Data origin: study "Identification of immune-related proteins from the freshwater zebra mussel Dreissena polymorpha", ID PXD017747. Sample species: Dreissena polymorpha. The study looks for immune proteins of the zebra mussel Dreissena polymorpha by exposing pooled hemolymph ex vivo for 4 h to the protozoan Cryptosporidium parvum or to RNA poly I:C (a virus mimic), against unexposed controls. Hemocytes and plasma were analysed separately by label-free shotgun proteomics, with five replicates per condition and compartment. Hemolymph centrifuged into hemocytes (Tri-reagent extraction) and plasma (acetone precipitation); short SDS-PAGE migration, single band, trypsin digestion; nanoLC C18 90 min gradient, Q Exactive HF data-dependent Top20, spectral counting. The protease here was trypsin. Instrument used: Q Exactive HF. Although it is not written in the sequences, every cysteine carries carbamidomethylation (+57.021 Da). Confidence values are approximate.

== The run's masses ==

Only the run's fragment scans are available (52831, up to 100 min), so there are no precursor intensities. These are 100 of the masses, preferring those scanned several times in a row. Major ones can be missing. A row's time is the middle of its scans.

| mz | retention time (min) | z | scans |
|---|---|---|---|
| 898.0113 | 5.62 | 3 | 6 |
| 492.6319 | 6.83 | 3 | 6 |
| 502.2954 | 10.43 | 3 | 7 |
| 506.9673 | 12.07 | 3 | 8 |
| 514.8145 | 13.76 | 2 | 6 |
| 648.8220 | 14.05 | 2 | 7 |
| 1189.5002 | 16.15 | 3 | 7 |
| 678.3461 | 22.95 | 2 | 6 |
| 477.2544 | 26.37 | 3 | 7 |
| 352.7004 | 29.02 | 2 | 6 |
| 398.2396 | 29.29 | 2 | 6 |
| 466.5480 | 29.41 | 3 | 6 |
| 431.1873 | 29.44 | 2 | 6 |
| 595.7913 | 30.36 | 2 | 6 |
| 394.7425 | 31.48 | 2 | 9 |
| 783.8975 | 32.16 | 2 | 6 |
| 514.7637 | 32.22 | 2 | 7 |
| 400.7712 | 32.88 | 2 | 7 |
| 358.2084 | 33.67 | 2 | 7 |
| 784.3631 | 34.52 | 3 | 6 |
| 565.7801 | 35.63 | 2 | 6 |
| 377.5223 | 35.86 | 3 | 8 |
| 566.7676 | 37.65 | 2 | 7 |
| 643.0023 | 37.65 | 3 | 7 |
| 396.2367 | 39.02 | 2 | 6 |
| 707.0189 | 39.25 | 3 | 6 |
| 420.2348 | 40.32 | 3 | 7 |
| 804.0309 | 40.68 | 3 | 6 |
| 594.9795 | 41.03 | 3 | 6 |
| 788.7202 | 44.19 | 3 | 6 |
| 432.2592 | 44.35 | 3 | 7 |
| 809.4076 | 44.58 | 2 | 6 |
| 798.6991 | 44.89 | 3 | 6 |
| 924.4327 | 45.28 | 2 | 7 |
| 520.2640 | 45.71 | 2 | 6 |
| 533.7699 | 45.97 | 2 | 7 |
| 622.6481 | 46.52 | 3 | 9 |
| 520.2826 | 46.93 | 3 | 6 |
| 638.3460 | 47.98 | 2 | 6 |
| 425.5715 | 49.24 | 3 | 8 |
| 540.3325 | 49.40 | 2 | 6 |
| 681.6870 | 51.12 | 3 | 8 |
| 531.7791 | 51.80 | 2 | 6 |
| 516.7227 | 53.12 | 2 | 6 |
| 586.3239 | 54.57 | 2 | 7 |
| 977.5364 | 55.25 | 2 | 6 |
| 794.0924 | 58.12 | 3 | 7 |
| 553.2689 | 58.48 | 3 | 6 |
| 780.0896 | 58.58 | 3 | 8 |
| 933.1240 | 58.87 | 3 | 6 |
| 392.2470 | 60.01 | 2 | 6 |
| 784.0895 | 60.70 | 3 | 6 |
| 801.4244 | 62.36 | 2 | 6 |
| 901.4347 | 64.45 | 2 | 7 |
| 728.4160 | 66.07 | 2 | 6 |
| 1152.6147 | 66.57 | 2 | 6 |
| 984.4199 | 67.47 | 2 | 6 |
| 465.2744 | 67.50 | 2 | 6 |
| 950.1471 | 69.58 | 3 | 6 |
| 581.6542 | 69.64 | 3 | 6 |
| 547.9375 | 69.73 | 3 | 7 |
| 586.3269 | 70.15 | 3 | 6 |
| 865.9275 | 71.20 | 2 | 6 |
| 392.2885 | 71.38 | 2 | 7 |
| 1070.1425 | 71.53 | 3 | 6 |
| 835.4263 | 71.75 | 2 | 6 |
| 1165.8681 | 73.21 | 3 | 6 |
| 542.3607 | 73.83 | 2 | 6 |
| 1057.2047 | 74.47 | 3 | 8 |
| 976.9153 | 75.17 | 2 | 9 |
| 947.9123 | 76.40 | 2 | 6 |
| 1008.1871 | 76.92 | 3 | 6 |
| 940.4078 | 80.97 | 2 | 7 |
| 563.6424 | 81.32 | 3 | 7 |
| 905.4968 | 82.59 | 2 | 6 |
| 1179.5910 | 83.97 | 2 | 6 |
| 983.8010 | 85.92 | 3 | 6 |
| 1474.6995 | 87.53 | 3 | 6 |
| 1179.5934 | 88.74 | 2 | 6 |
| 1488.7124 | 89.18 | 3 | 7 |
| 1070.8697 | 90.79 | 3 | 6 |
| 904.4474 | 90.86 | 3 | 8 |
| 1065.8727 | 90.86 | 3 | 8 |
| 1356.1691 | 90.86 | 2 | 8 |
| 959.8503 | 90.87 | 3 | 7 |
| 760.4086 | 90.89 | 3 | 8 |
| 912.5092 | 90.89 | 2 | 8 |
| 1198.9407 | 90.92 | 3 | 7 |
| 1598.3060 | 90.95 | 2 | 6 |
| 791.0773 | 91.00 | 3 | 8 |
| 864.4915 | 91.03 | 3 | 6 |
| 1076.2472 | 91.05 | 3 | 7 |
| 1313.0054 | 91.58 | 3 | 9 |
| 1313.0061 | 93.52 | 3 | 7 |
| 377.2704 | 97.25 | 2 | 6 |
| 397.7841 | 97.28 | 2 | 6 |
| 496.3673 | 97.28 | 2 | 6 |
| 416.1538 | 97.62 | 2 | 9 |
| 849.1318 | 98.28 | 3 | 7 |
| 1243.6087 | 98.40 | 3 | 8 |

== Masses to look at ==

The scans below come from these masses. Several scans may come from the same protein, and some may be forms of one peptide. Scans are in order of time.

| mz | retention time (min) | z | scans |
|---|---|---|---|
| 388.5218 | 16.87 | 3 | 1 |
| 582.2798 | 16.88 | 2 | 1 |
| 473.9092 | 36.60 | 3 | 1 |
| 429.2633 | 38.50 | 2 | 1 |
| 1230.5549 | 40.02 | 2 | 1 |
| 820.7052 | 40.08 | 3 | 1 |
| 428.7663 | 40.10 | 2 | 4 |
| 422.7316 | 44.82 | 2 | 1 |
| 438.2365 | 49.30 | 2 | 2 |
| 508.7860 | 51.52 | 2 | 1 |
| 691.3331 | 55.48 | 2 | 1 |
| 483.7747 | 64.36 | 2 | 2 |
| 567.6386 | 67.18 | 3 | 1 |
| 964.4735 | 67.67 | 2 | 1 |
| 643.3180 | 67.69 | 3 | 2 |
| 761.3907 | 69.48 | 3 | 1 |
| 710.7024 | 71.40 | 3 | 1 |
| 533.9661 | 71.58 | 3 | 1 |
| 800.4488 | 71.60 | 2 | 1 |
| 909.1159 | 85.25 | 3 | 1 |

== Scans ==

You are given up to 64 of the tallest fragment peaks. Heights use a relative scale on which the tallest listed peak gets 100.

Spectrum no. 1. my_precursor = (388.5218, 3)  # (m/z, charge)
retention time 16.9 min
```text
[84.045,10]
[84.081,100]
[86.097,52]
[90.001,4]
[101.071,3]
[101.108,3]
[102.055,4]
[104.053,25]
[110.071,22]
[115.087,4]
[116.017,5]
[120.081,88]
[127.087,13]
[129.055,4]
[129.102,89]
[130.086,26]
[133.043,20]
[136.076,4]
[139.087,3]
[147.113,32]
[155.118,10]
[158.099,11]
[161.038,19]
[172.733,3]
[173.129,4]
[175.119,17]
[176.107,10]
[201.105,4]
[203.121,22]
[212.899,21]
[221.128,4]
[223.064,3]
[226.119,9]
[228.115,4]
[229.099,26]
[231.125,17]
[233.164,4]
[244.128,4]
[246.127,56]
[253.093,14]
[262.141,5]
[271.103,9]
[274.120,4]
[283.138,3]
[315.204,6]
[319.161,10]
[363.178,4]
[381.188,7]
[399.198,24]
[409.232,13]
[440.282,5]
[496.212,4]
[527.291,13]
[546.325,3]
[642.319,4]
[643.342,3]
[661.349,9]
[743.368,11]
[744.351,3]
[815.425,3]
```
Best candidate: CIFTDKHDK, 99%
From: Uncharacterized protein (DPMN_138111, A0A9D4JGZ5)
Peaks accounted for: 84.081 (immonium K-17), 86.097 (immonium L/I), 101.108 (immonium K), 110.071 (immonium H), 120.081 (immonium F), 129.102 (y(1)-18), 130.086 (y(1)-17), 133.043 (a(1)), 147.113 (y(1)), 244.128 (y(2)-18), 246.127 (a(2)), 253.093 (internal HD), 262.141 (y(2)), 274.120 (b(2)), 363.178 (y(6)-18^2+), 381.188 (y(3)-18), 399.198 (y(3)), 496.212 (internal DKHD), 527.291 (y(4)), 642.319 (y(5)), 743.368 (y(6))

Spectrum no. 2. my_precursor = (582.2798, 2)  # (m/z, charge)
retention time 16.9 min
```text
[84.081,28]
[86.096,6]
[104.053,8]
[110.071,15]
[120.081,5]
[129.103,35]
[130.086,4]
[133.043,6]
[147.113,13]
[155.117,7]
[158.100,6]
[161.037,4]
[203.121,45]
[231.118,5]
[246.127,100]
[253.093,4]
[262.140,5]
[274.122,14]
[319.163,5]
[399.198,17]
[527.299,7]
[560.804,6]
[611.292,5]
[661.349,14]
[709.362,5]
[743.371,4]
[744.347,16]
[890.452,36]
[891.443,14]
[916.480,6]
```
The same neutral mass as scan 1, at another charge and at about the same time. The peaks in common include scan 1's b(2), y(1), y(2), y(3), y(4) and y(6).
Best candidate: CIFTDKHDK, 99%
From: Uncharacterized protein (DPMN_138111, A0A9D4JGZ5)
Peaks accounted for: 84.081 (immonium K-17), 86.096 (immonium L/I), 110.071 (immonium H), 120.081 (immonium F), 129.103 (y(1)-18), 130.086 (y(1)-17), 133.043 (a(1)), 147.113 (y(1)), 246.127 (a(2)), 253.093 (internal HD), 262.140 (y(2)), 274.122 (b(2)), 399.198 (y(3)), 527.299 (y(4)), 743.371 (y(6)), 890.452 (y(7))

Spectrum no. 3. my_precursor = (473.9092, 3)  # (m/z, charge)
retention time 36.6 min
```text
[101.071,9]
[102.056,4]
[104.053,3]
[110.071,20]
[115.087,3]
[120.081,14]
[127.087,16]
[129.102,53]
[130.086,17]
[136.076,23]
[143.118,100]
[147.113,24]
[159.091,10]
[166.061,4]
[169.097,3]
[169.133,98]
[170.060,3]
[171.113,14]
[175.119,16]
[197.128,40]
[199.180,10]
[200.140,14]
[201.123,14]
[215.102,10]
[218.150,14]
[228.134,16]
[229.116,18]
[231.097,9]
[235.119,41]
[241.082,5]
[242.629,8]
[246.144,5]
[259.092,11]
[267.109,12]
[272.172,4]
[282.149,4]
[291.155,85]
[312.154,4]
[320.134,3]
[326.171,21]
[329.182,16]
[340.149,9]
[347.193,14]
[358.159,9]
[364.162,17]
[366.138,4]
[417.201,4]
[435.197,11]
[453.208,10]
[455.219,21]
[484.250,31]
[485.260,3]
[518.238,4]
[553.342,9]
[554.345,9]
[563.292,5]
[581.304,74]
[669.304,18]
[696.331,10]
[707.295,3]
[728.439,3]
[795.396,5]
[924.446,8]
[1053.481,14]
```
Best candidate: GIPVEEVDPHEAK, 99%
From: Sodium/potassium-transporting ATPase subunit alpha (DPMN_079356, A0A9D3YSY5)
Peaks accounted for: 102.056 (immonium E), 110.071 (immonium H), 129.102 (y(1)-18), 130.086 (y(1)-17), 143.118 (a(2)), 147.113 (y(1)), 169.133 (internal PV-28), 171.113 (b(2)), 197.128 (internal PV), 200.140 (y(2)-18), 201.123 (y(2)-17), 215.102 (internal VD), 218.150 (y(2)), 229.116 (internal VE), 231.097 (internal EE-28), 235.119 (internal PH), 241.082 (internal EE-18), 242.629 (y(4)^2+), 259.092 (internal EE), 267.109 (internal HE), 282.149 (y(5)-18^2+), 291.155 (y(5)^2+), 312.154 (internal VDP), 326.171 (internal PVE), 329.182 (y(3)-18), 340.149 (internal VEE-18), 347.193 (y(3)), 358.159 (internal VEE), 364.162 (internal PHE), 435.197 (internal PHEA), 484.250 (y(4)), 518.238 (y(9)-18^2+), 563.292 (y(5)-18), 581.304 (y(5)), 669.304 (internal PVEEVD), 696.331 (y(6)), 795.396 (y(7)), 924.446 (y(8)), 1053.481 (y(9))

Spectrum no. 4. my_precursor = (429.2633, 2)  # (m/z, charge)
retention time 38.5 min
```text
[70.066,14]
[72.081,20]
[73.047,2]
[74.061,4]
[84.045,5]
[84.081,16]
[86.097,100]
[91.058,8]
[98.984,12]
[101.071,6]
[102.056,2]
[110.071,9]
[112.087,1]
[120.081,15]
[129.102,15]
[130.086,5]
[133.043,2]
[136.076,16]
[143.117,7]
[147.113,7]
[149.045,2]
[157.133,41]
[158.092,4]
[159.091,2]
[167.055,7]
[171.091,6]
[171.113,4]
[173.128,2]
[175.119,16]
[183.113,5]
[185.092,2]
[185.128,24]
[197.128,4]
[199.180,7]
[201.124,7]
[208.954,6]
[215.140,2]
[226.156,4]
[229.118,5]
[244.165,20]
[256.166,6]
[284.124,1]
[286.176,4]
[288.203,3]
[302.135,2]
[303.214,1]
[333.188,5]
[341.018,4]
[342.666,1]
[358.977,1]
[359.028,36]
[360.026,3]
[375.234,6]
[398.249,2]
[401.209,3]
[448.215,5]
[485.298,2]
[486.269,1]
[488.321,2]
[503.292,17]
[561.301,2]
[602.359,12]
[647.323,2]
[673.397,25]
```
Best candidate: ALAVQSLR, 99%
From: CRAL-TRIO domain-containing protein (DPMN_134843, A0A9D4G0U3)
Peaks accounted for: 72.081 (immonium V), 84.045 (immonium Q-17), 86.097 (immonium L/I), 101.071 (immonium Q), 112.087 (immonium R-17), 143.117 (internal AV-28), 157.133 (a(2)), 158.092 (y(1)-17), 171.113 (internal AV), 173.128 (internal SL-28), 175.119 (y(1)), 183.113 (internal SL-18), 185.128 (b(2)), 201.124 (internal SL), 256.166 (b(3)), 288.203 (y(2)), 375.234 (y(3)), 486.269 (y(4)-17), 503.292 (y(4)), 602.359 (y(5)), 673.397 (y(6))

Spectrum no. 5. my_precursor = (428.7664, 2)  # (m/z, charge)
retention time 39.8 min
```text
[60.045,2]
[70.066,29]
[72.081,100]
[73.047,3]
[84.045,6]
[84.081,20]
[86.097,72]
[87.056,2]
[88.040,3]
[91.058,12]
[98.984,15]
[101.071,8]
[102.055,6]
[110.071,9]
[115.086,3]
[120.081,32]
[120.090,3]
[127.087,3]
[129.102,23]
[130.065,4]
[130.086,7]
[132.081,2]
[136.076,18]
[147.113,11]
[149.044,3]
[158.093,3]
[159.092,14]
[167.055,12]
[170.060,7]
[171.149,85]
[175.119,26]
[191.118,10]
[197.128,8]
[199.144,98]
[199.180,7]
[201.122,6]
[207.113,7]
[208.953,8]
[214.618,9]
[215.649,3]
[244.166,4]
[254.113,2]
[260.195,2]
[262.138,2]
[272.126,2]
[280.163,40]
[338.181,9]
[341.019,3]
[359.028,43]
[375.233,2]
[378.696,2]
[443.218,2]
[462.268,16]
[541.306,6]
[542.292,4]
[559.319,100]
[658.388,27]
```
Best candidate: unknown

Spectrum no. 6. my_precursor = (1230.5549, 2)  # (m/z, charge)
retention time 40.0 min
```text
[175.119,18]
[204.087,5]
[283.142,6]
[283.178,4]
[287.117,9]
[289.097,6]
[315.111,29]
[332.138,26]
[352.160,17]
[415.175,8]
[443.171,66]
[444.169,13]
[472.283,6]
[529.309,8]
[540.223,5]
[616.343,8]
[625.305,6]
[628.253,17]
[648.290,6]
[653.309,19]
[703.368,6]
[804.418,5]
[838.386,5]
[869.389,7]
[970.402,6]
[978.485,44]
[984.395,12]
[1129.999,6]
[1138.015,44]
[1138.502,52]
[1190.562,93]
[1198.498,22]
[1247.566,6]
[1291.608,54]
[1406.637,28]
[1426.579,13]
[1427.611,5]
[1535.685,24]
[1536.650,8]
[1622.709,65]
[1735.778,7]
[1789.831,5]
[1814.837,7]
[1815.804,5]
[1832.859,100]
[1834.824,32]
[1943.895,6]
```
Best candidate: NAPGCQPISEDTPDSSTSSGPTVR, 99%
From: Tyrosine-protein kinase (DPMN_113413, A0A9D4QRJ1)
Peaks accounted for: 175.119 (y(1)), 283.142 (b(3)), 289.097 (internal CQ), 315.111 (internal PGC), 443.171 (internal PGCQ), 472.283 (y(4)), 529.309 (y(5)), 540.223 (internal PGCQP), 616.343 (y(6)), 628.253 (b(6)), 653.309 (internal PGCQPI), 703.368 (y(7)), 804.418 (y(8)), 838.386 (b(8)), 978.485 (y(10)), 1138.015 (y(22)^2+), 1190.562 (y(12)), 1291.608 (y(13)), 1406.637 (y(14)), 1535.685 (y(15)), 1622.709 (y(16)), 1735.778 (y(17)), 1814.837 (y(18)-18), 1815.804 (y(18)-17), 1832.859 (y(18)), 1943.895 (y(19)-17)

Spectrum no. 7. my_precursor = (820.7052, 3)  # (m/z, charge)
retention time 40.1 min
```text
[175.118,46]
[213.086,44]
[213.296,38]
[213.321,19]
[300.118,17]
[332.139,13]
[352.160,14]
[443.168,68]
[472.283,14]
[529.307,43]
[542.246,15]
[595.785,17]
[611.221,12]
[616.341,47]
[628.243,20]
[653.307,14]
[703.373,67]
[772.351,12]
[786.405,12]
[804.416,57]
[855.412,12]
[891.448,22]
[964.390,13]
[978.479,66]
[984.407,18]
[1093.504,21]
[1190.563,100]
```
Same neutral mass as scan 6, in a different charge state and at about the same time. Shared peaks include that scan's y(1), y(4), y(5), y(6), y(7), y(8), y(10) and y(12).
Best candidate: NAPGCQPISEDTPDSSTSSGPTVR, 90%
From: Tyrosine-protein kinase (DPMN_113413, A0A9D4QRJ1)
Peaks accounted for: 175.118 (y(1)), 213.086 (internal PD), 300.118 (internal PDS), 443.168 (internal PGCQ), 472.283 (y(4)), 529.307 (y(5)), 542.246 (internal PISED), 595.785 (y(12)^2+), 611.221 (b(6)-17), 616.341 (y(6)), 628.243 (b(6)), 653.307 (internal PGCQPI), 703.373 (y(7)), 786.405 (y(8)-18), 804.416 (y(8)), 891.448 (y(9)), 978.479 (y(10)), 1093.504 (y(11)), 1190.563 (y(12))

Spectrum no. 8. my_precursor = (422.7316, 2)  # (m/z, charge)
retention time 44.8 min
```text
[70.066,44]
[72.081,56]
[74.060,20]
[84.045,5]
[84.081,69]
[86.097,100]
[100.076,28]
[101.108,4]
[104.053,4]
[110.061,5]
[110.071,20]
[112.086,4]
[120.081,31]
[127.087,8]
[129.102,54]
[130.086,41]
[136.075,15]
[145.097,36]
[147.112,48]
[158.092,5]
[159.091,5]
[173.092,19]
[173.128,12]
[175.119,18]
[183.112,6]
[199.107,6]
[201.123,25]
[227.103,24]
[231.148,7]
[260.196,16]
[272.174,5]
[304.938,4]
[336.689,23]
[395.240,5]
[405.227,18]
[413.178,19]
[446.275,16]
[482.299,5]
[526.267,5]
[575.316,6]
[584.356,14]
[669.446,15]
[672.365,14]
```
Best candidate: ATPEWLK, 99%
From: Sodium/potassium-transporting ATPase subunit alpha (DPMN_079356, A0A9D3YSY5)
Peaks accounted for: 70.066 (immonium P), 74.060 (immonium T), 84.045 (immonium E-18), 84.081 (immonium K-17), 86.097 (immonium L/I), 101.108 (immonium K), 129.102 (y(1)-18), 130.086 (y(1)-17), 145.097 (a(2)), 147.112 (y(1)), 159.091 (immonium W), 173.092 (b(2)), 199.107 (internal TP), 227.103 (internal PE), 260.196 (y(2)), 336.689 (y(5)^2+), 413.178 (internal PEW), 446.275 (y(3)), 526.267 (internal PEWL), 575.316 (y(4)), 672.365 (y(5))

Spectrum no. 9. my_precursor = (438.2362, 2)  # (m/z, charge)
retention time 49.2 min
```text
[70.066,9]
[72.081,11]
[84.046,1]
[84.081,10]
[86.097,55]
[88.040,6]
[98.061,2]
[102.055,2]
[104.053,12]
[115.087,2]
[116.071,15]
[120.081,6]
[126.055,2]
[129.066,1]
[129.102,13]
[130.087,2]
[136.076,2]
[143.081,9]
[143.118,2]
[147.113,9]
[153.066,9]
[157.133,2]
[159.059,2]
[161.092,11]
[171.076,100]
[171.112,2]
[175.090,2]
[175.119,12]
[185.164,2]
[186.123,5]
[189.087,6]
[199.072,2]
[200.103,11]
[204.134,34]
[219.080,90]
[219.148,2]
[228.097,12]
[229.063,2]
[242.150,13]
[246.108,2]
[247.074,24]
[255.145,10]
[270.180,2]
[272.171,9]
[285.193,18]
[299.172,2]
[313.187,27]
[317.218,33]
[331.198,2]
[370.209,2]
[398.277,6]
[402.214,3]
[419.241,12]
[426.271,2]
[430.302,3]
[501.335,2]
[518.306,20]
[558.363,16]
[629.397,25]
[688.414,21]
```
Best candidate: DMAGAIIGK, 99%
From: K Homology domain-containing protein (DPMN_115879, A0A9D4QTD2)
Peaks accounted for: 84.081 (immonium K-17), 86.097 (immonium L/I), 88.040 (a(1)), 104.053 (immonium M), 129.066 (internal AG), 129.102 (y(1)-18), 130.087 (y(1)-17), 143.118 (internal IG-28), 147.113 (y(1)), 171.112 (internal IG), 186.123 (y(2)-18), 200.103 (internal AGA), 204.134 (y(2)), 219.080 (a(2)), 229.063 (b(2)-18), 242.150 (internal GAI), 247.074 (b(2)), 313.187 (internal AGAI), 317.218 (y(3)), 430.302 (y(4)), 501.335 (y(5)), 558.363 (y(6)), 629.397 (y(7))

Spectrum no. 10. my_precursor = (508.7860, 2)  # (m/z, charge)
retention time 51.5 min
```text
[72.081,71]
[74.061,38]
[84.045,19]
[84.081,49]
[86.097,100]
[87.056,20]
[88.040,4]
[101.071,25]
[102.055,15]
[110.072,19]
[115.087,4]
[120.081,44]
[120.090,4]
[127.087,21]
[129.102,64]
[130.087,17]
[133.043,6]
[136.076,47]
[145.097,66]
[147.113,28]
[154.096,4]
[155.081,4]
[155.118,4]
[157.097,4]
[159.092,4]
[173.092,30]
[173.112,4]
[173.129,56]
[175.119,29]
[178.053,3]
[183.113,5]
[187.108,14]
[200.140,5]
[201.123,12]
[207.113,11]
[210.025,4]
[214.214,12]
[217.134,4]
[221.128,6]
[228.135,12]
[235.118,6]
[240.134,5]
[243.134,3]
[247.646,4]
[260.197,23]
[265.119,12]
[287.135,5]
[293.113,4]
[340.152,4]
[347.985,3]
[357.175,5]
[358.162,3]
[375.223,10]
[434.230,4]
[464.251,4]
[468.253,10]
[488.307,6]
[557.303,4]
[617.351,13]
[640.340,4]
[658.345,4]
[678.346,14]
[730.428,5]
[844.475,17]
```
Best candidate: TANLEIDLK, 99%
From: Uncharacterized protein (DPMN_138111, A0A9D4JGZ5)
Peaks accounted for: 74.061 (a(1)), 84.045 (immonium E-18), 84.081 (immonium K-17), 86.097 (immonium L/I), 87.056 (immonium N), 88.040 (immonium D), 102.055 (immonium E), 129.102 (y(1)-18), 130.087 (y(1)-17), 145.097 (a(2)), 147.113 (y(1)), 155.081 (b(2)-18), 173.092 (b(2)), 260.197 (y(2)), 287.135 (b(3)), 340.152 (internal EID-18), 357.175 (internal NLE), 358.162 (internal EID), 375.223 (y(3)), 488.307 (y(4)), 617.351 (y(5)), 730.428 (y(6)), 844.475 (y(7))

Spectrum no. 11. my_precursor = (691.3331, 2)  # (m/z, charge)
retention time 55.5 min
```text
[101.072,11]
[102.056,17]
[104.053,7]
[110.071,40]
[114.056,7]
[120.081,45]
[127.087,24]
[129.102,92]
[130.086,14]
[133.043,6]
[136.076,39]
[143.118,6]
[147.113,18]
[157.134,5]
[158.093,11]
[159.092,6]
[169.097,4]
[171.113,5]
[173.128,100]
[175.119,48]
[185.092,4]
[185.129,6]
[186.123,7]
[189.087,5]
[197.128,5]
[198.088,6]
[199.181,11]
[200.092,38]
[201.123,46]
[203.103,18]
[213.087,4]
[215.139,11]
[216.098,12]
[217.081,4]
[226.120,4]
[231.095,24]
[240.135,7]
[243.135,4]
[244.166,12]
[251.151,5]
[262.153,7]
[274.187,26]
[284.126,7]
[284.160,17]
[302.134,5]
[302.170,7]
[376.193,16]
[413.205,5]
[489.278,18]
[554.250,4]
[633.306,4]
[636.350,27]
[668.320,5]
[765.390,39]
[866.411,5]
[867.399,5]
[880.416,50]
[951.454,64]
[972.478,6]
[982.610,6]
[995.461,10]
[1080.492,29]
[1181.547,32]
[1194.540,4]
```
Best candidate: SLTEADEFINSR, 99%
From: Bis(5'-nucleosyl)-tetraphosphatase [asymmetrical] (DPMN_111005, A0A9D4KD36)
Peaks accounted for: 102.056 (immonium E), 120.081 (immonium F), 158.093 (y(1)-17), 173.128 (a(2)), 175.119 (y(1)), 197.128 (internal LT-18), 201.123 (b(2)), 215.139 (internal LT), 262.153 (y(2)), 284.126 (internal TEA-18), 284.160 (b(3)-18), 302.134 (internal TEA), 302.170 (b(3)), 376.193 (y(3)), 413.205 (b(4)-18), 489.278 (y(4)), 636.350 (y(5)), 765.390 (y(6)), 880.416 (y(7)), 951.454 (y(8)), 1080.492 (y(9)), 1181.547 (y(10))

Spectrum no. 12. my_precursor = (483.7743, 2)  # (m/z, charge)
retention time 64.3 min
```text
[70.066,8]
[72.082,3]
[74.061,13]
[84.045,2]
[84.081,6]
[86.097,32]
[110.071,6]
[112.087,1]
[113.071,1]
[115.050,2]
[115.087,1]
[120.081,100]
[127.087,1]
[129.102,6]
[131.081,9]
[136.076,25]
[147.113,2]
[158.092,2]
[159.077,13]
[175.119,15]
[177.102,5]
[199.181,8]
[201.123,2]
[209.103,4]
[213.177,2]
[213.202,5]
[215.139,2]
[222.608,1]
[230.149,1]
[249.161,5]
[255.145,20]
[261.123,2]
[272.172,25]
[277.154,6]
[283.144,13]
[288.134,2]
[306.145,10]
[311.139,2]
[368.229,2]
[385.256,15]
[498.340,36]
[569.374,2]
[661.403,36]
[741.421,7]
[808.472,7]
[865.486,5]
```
Best candidate: TGFYLIPR, 99%
From: CRAL-TRIO domain-containing protein (DPMN_134843, A0A9D4G0U3)
Peaks accounted for: 70.066 (immonium P), 74.061 (a(1)), 86.097 (immonium L/I), 112.087 (immonium R-17), 120.081 (immonium F), 131.081 (a(2)), 136.076 (immonium Y), 158.092 (y(1)-17), 159.077 (b(2)), 175.119 (y(1)), 249.161 (internal YL-28), 255.145 (y(2)-17), 272.172 (y(2)), 277.154 (internal YL), 283.144 (internal FY-28), 288.134 (b(3)-18), 306.145 (b(3)), 311.139 (internal FY), 368.229 (y(3)-17), 385.256 (y(3)), 498.340 (y(4)), 661.403 (y(5)), 808.472 (y(6)), 865.486 (y(7))

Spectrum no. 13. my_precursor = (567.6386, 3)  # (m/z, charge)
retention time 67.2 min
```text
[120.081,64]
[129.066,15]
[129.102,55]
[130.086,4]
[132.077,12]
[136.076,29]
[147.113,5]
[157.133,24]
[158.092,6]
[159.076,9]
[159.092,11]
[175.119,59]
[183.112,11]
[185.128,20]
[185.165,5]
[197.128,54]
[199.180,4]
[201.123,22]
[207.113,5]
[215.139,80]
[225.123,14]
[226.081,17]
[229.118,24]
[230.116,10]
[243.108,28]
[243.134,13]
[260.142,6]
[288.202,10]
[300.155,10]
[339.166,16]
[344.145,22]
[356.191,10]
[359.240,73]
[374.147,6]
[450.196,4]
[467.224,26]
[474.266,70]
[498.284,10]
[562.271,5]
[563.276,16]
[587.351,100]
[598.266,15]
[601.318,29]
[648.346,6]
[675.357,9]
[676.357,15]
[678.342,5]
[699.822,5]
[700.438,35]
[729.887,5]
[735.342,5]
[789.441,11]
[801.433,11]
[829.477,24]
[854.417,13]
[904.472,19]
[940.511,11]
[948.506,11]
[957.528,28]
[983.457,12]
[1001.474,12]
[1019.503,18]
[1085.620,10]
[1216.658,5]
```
Best candidate: EINQMKQEILDAIR, 99%
From: VASP tetramerisation domain-containing protein (DPMN_089141, A0A9D4KW75)
Peaks accounted for: 157.133 (internal AI-28), 158.092 (y(1)-17), 175.119 (y(1)), 185.128 (internal AI), 201.123 (internal LD-28), 215.139 (a(2)), 225.123 (b(2)-18), 229.118 (internal LD), 243.108 (internal NQ), 243.134 (b(2)), 260.142 (internal MK), 288.202 (y(2)), 300.155 (internal LDA), 339.166 (b(3)-18), 356.191 (internal INQ), 359.240 (y(3)), 374.147 (internal NQM), 467.224 (b(4)-18), 474.266 (y(4)), 587.351 (y(5)), 598.266 (b(5)-18), 700.438 (y(6)), 729.887 (y(12)^2+), 829.477 (y(7)), 854.417 (b(7)-18), 940.511 (y(8)-17), 957.528 (y(8)), 983.457 (b(8)-18), 1001.474 (b(8)), 1085.620 (y(9))

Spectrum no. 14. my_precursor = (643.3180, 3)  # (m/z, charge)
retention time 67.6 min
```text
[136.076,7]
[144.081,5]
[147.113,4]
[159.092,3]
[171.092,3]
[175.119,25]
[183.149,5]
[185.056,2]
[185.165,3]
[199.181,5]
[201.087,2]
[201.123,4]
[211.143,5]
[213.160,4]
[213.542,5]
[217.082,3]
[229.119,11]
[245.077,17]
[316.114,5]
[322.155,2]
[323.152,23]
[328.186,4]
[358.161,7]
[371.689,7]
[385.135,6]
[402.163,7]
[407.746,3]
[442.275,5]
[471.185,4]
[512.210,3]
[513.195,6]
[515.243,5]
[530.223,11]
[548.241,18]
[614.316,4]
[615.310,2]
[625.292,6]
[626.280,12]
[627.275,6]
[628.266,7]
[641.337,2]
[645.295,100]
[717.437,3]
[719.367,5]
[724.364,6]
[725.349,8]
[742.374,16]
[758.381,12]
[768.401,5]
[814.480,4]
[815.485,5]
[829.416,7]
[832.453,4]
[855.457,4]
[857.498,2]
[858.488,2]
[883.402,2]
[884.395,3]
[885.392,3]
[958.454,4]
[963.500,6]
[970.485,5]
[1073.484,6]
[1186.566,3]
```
Best candidate: QSDAQIVIDEALPGSNDR, 99%
From: K Homology domain-containing protein (DPMN_115879, A0A9D4QTD2)
Peaks accounted for: 175.119 (y(1)), 183.149 (internal LP-28), 185.165 (internal IV-28), 201.087 (internal EA), 201.123 (internal ID-28), 211.143 (internal LP), 213.160 (internal IV), 217.082 (internal DE-28), 229.119 (internal ID), 245.077 (internal DE), 316.114 (internal DEA), 323.152 (y(6)^2+), 328.186 (internal VID), 358.161 (internal IDE), 385.135 (b(4)-17), 402.163 (b(4)), 471.185 (internal PGSND), 512.210 (b(5)-18), 513.195 (b(5)-17), 530.223 (b(5)), 548.241 (y(5)), 625.292 (b(6)-18), 626.280 (b(6)-17), 628.266 (y(6)-17), 645.295 (y(6)), 724.364 (b(7)-18), 725.349 (b(7)-17), 742.374 (b(7)), 758.381 (y(7)), 829.416 (y(8)), 855.457 (b(8)), 958.454 (y(9)), 970.485 (b(9)), 1073.484 (y(10)), 1186.566 (y(11))

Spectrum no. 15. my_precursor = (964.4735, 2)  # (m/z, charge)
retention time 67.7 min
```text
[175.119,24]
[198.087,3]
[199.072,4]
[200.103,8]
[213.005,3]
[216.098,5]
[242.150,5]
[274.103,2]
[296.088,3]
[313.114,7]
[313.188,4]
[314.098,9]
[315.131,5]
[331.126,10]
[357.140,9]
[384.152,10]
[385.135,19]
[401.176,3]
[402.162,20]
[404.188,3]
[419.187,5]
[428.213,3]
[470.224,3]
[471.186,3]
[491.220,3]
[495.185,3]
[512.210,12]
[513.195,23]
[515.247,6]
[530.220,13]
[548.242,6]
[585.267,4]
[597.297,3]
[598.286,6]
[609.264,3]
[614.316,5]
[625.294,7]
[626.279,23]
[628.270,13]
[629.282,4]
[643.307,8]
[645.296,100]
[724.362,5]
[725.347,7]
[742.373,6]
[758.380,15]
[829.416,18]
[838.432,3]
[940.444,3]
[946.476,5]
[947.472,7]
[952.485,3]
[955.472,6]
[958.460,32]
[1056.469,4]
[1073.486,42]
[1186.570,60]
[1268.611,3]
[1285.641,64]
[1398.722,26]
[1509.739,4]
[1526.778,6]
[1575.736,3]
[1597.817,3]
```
Same neutral mass as scan 14, at another charge and at about the same time. Recurring here: that scan's y(1), y(5), y(6), y(7), y(8), y(9), y(10) and y(11).
Best candidate: QSDAQIVIDEALPGSNDR, 99%
From: K Homology domain-containing protein (DPMN_115879, A0A9D4QTD2)
Peaks accounted for: 175.119 (y(1)), 198.087 (b(2)-18), 199.072 (b(2)-17), 200.103 (internal AQ), 216.098 (b(2)), 242.150 (internal QI), 274.103 (internal SDA), 313.114 (b(3)-18), 313.188 (internal AQI), 314.098 (b(3)-17), 315.131 (internal DAQ), 331.126 (b(3)), 384.152 (b(4)-18), 385.135 (b(4)-17), 402.162 (b(4)), 404.188 (y(3)), 428.213 (internal DAQI), 471.186 (internal PGSND), 491.220 (y(4)), 512.210 (b(5)-18), 513.195 (b(5)-17), 530.220 (b(5)), 548.242 (y(5)), 625.294 (b(6)-18), 626.279 (b(6)-17), 628.270 (y(6)-17), 643.307 (b(6)), 645.296 (y(6)), 724.362 (b(7)-18), 725.347 (b(7)-17), 742.373 (b(7)), 758.380 (y(7)), 829.416 (y(8)), 838.432 (b(8)-17), 940.444 (y(9)-18), 955.472 (precursor-18^2+), 958.460 (y(9)), 1056.469 (y(10)-17), 1073.486 (y(10)), 1186.570 (y(11)), 1268.611 (y(12)-17), 1285.641 (y(12)), 1398.722 (y(13)), 1526.778 (y(14)), 1597.817 (y(15))

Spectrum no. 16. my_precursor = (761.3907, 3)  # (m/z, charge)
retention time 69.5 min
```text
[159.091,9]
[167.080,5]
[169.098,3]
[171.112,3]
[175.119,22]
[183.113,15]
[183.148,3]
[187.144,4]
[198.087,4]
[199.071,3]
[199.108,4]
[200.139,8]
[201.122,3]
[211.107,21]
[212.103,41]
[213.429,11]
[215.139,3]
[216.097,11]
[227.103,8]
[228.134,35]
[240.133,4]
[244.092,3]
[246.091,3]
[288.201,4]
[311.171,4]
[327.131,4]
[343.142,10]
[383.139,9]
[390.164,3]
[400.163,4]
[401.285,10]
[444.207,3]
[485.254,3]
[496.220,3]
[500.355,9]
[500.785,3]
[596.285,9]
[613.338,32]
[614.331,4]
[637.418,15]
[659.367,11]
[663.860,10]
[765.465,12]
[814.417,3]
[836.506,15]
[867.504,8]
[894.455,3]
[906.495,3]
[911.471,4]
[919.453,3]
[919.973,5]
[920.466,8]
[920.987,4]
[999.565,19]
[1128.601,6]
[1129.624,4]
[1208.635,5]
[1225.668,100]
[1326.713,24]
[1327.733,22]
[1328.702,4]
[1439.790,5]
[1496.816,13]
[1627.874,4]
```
Best candidate: LNTDPNMGLTPEYAQHVLLR, 99%
From: Sodium/potassium-transporting ATPase subunit alpha (DPMN_079356, A0A9D3YSY5)
Peaks accounted for: 171.112 (internal GL), 175.119 (y(1)), 187.144 (internal LT-28), 198.087 (internal NT-18), 199.108 (internal TP), 200.139 (a(2)), 211.107 (b(2)-17), 212.103 (internal PN), 215.139 (internal LT), 216.097 (internal NT), 227.103 (internal PE), 228.134 (b(2)), 246.091 (internal NM), 288.201 (y(2)), 311.171 (b(3)-18), 327.131 (internal DPN), 343.142 (internal PNM), 390.164 (internal PEY), 400.163 (internal PNMG), 401.285 (y(3)), 444.207 (b(4)), 500.355 (y(4)), 613.338 (y(10)^2+), 637.418 (y(5)), 663.860 (y(11)^2+), 765.465 (y(6)), 836.506 (y(7)), 911.471 (y(16)-17^2+), 919.973 (y(16)^2+), 920.466 (y(16)^2+ isotope), 999.565 (y(8)), 1128.601 (y(9)), 1208.635 (y(10)-17), 1225.668 (y(10)), 1326.713 (y(11)), 1439.790 (y(12)), 1496.816 (y(13)), 1627.874 (y(14))

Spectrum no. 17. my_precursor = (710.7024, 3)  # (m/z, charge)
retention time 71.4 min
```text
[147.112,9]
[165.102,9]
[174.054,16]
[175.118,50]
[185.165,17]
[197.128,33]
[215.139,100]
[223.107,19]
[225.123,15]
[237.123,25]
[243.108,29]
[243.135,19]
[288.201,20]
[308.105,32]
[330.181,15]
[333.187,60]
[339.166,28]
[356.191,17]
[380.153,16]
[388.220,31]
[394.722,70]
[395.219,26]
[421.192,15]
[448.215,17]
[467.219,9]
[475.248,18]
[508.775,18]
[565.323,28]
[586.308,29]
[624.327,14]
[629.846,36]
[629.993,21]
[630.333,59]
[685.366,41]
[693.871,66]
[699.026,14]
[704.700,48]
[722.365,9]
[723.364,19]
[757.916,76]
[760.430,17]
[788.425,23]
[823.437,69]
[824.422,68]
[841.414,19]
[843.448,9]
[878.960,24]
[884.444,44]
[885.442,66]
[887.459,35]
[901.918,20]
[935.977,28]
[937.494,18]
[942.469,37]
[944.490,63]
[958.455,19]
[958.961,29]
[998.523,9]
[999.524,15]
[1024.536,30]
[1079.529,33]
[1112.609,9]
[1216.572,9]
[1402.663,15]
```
Compared with scan 13, this peptide measures about 429.19 Da heavier. Shared peaks include scan 13's b(2) and y(1). Moved by the same mass, divided by the ion's charge: that scan's y(3) to 788.425 (y(7) here), y(12)^2+ to 944.490 (y(16)^2+ here).
Best candidate: EINQMKQEILDAIRDSAR, 99%
From: VASP tetramerisation domain-containing protein (DPMN_089141, A0A9D4KW75)
Peaks accounted for: 175.118 (y(1)), 215.139 (a(2)), 225.123 (b(2)-18), 243.108 (internal NQ), 243.135 (b(2)), 333.187 (y(3)), 339.166 (b(3)-18), 356.191 (internal INQ), 394.722 (y(7)^2+), 448.215 (y(4)), 467.219 (b(4)-18), 508.775 (y(9)^2+), 565.323 (y(10)^2+), 586.308 (y(5)-18), 629.846 (y(11)^2+), 629.993 (y(16)^3+), 685.366 (y(12)-17^2+), 693.871 (y(12)^2+), 704.700 (precursor-18^3+), 757.916 (y(13)^2+), 788.425 (y(7)), 823.437 (y(14)^2+), 878.960 (y(15)-17^2+), 885.442 (y(8)-18), 887.459 (y(15)^2+), 935.977 (y(16)-17^2+), 944.490 (y(16)^2+), 998.523 (y(9)-18), 999.524 (y(9)-17), 1112.609 (y(10)-17)

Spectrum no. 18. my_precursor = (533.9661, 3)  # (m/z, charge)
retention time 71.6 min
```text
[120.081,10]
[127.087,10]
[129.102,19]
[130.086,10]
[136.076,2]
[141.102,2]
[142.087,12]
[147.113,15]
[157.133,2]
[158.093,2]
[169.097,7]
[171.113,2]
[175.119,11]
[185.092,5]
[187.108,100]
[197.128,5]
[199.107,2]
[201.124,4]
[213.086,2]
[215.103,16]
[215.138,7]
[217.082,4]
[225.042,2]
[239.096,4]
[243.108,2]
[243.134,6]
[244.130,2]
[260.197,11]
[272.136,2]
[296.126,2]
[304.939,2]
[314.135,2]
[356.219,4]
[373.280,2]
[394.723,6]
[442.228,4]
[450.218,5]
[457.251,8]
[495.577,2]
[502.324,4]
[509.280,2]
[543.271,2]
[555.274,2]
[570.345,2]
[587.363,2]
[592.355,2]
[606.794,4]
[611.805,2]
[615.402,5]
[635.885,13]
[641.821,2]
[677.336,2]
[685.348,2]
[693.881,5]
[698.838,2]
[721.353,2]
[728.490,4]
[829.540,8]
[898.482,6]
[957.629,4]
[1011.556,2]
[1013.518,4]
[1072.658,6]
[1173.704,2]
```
Best candidate: DVDPTDKTLIEIIK, 99%
From: CRAL-TRIO domain-containing protein (DPMN_134843, A0A9D4G0U3)
Peaks accounted for: 129.102 (y(1)-18), 130.086 (y(1)-17), 147.113 (y(1)), 171.113 (internal PT-28), 185.092 (internal DP-28), 187.108 (a(2)), 197.128 (internal TL-18), 199.107 (internal PT), 213.086 (internal DP), 215.103 (b(2)), 215.138 (internal TL), 217.082 (internal TD), 243.134 (internal IE), 244.130 (internal DK), 260.197 (y(2)), 296.126 (internal DPT-18), 314.135 (internal DPT), 356.219 (internal LIE), 373.280 (y(3)), 442.228 (internal PTDK), 502.324 (y(4)), 587.363 (y(10)^2+), 615.402 (y(5)), 635.885 (y(11)^2+), 728.490 (y(6)), 829.540 (y(7)), 957.629 (y(8)), 1072.658 (y(9)), 1173.704 (y(10))

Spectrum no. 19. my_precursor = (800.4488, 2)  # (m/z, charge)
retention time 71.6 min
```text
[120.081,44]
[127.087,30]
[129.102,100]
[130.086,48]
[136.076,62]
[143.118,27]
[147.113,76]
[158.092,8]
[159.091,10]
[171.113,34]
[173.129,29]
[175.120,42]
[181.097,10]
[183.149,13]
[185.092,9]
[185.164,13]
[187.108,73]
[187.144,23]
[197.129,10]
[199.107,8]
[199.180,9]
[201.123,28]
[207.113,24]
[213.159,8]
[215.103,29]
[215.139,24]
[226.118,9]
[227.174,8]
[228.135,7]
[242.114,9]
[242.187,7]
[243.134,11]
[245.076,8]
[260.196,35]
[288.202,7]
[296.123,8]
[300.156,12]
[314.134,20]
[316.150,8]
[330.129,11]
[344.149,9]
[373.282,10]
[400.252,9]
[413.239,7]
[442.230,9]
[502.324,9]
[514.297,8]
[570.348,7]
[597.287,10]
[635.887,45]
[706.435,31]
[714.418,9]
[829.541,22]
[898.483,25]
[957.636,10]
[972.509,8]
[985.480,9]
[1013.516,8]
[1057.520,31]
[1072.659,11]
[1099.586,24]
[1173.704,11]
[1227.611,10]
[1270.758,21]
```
Same neutral mass as scan 18, in a different charge state and at about the same time. Shared peaks include that scan's y(2), y(3), y(4), y(7), y(8), y(9), y(10) and y(11)^2+.
Best candidate: DVDPTDKTLIEIIK, 99%
From: CRAL-TRIO domain-containing protein (DPMN_134843, A0A9D4G0U3)
Peaks accounted for: 129.102 (y(1)-18), 130.086 (y(1)-17), 147.113 (y(1)), 187.108 (a(2)), 215.103 (b(2)), 242.187 (y(2)-18), 260.196 (y(2)), 296.123 (internal DPT-18), 314.134 (internal DPT), 330.129 (b(3)), 373.282 (y(3)), 442.230 (internal PTDK), 502.324 (y(4)), 635.887 (y(11)^2+), 829.541 (y(7)), 957.636 (y(8)), 985.480 (b(9)), 1072.659 (y(9)), 1173.704 (y(10)), 1227.611 (b(11)), 1270.758 (y(11))

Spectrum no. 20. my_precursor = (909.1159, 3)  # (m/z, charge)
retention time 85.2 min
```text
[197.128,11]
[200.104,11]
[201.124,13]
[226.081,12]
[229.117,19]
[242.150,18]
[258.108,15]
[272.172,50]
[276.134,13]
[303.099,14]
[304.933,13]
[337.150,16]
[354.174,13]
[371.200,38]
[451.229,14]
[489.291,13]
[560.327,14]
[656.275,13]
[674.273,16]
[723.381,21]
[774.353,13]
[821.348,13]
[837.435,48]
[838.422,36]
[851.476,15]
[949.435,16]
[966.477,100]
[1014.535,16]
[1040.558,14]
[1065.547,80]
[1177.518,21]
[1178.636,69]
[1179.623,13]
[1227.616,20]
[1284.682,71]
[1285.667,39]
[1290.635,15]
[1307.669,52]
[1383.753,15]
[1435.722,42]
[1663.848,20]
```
Best candidate: [Acetyl]-MENKEFQLDLQELVENYAWKR, 99%
From: Uncharacterized protein (DPMN_138111, A0A9D4JGZ5)
Peaks accounted for: 201.124 (internal LD-28), 229.117 (internal LD), 242.150 (internal QL), 258.108 (internal QE), 276.134 (internal FQ), 303.099 (b(2)), 489.291 (y(3)), 560.327 (y(4)), 656.275 (b(5)-18), 674.273 (b(5)), 723.381 (y(5)), 774.353 (b(12)^2+), 821.348 (b(6)), 837.435 (y(6)), 949.435 (y(7)-17), 966.477 (y(7)), 1065.547 (y(8)), 1177.518 (b(9)), 1178.636 (y(9)), 1290.635 (y(10)-17), 1307.669 (y(10)), 1435.722 (y(11)), 1663.848 (y(13))

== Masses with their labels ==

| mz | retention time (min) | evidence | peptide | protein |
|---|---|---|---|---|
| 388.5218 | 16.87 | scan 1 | CIFTDKHDK | Uncharacterized protein (A0A9D4JGZ5) |
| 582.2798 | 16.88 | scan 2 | CIFTDKHDK | Uncharacterized protein (A0A9D4JGZ5) |
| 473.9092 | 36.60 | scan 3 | GIPVEEVDPHEAK | Sodium/potassium-transporting ATPase subunit alpha (A0A9D3YSY5) |
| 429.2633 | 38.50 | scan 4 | ALAVQSLR | CRAL-TRIO domain-containing protein (A0A9D4G0U3) |
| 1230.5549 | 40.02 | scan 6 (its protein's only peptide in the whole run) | NAPGCQPISEDTPDSSTSSGPTVR | Tyrosine-protein kinase (A0A9D4QRJ1) (rests on one peptide) |
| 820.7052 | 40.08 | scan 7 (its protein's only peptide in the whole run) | NAPGCQPISEDTPDSSTSSGPTVR | Tyrosine-protein kinase (A0A9D4QRJ1) (rests on one peptide) |
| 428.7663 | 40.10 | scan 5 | unassigned | - |
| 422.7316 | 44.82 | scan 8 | ATPEWLK | Sodium/potassium-transporting ATPase subunit alpha (A0A9D3YSY5) |
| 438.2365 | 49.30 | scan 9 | DMAGAIIGK | K Homology domain-containing protein (A0A9D4QTD2) |
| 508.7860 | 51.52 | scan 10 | TANLEIDLK | Uncharacterized protein (A0A9D4JGZ5) |
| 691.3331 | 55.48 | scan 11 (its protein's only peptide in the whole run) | SLTEADEFINSR | Bis(5'-nucleosyl)-tetraphosphatase [asymmetrical] (A0A9D4KD36) (rests on one peptide) |
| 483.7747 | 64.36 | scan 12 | TGFYLIPR | CRAL-TRIO domain-containing protein (A0A9D4G0U3) |
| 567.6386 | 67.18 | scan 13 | EINQMKQEILDAIR | VASP tetramerisation domain-containing protein (A0A9D4KW75) |
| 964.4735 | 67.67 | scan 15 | QSDAQIVIDEALPGSNDR | K Homology domain-containing protein (A0A9D4QTD2) |
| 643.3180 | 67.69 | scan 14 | QSDAQIVIDEALPGSNDR | K Homology domain-containing protein (A0A9D4QTD2) |
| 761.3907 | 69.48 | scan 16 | LNTDPNMGLTPEYAQHVLLR | Sodium/potassium-transporting ATPase subunit alpha (A0A9D3YSY5) |
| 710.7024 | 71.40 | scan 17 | EINQMKQEILDAIRDSAR | VASP tetramerisation domain-containing protein (A0A9D4KW75) |
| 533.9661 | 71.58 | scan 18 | DVDPTDKTLIEIIK | CRAL-TRIO domain-containing protein (A0A9D4G0U3) |
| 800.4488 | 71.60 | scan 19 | DVDPTDKTLIEIIK | CRAL-TRIO domain-containing protein (A0A9D4G0U3) |
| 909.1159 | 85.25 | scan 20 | [Acetyl]-MENKEFQLDLQELVENYAWKR | Uncharacterized protein (A0A9D4JGZ5) |

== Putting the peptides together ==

- Scans 1, 2, 10 and 20: 3 peptides of Uncharacterized protein (DPMN_138111, A0A9D4JGZ5). These scans cover residues 1-21, 113-121 and 214-222 of its 281 residues.
- Scans 3, 8 and 16: 3 peptides of Sodium/potassium-transporting ATPase subunit alpha (DPMN_079356, A0A9D3YSY5). These scans cover residues 63-82, 93-99 and 657-669 of its 1031 residues.
- Scans 4, 12, 18 and 19: 3 peptides of CRAL-TRIO domain-containing protein (DPMN_134843, A0A9D4G0U3). These scans cover residues 35-42 and 94-115 of its 324 residues.
- Scans 9, 14 and 15: 2 peptides of K Homology domain-containing protein (DPMN_115879, A0A9D4QTD2). These scans cover residues 125-133 and 144-161 of its 195 residues.
- Scans 13 and 17: 2 peptides of VASP tetramerisation domain-containing protein (DPMN_089141, A0A9D4KW75). These scans cover residues 76-93 of its 93 residues.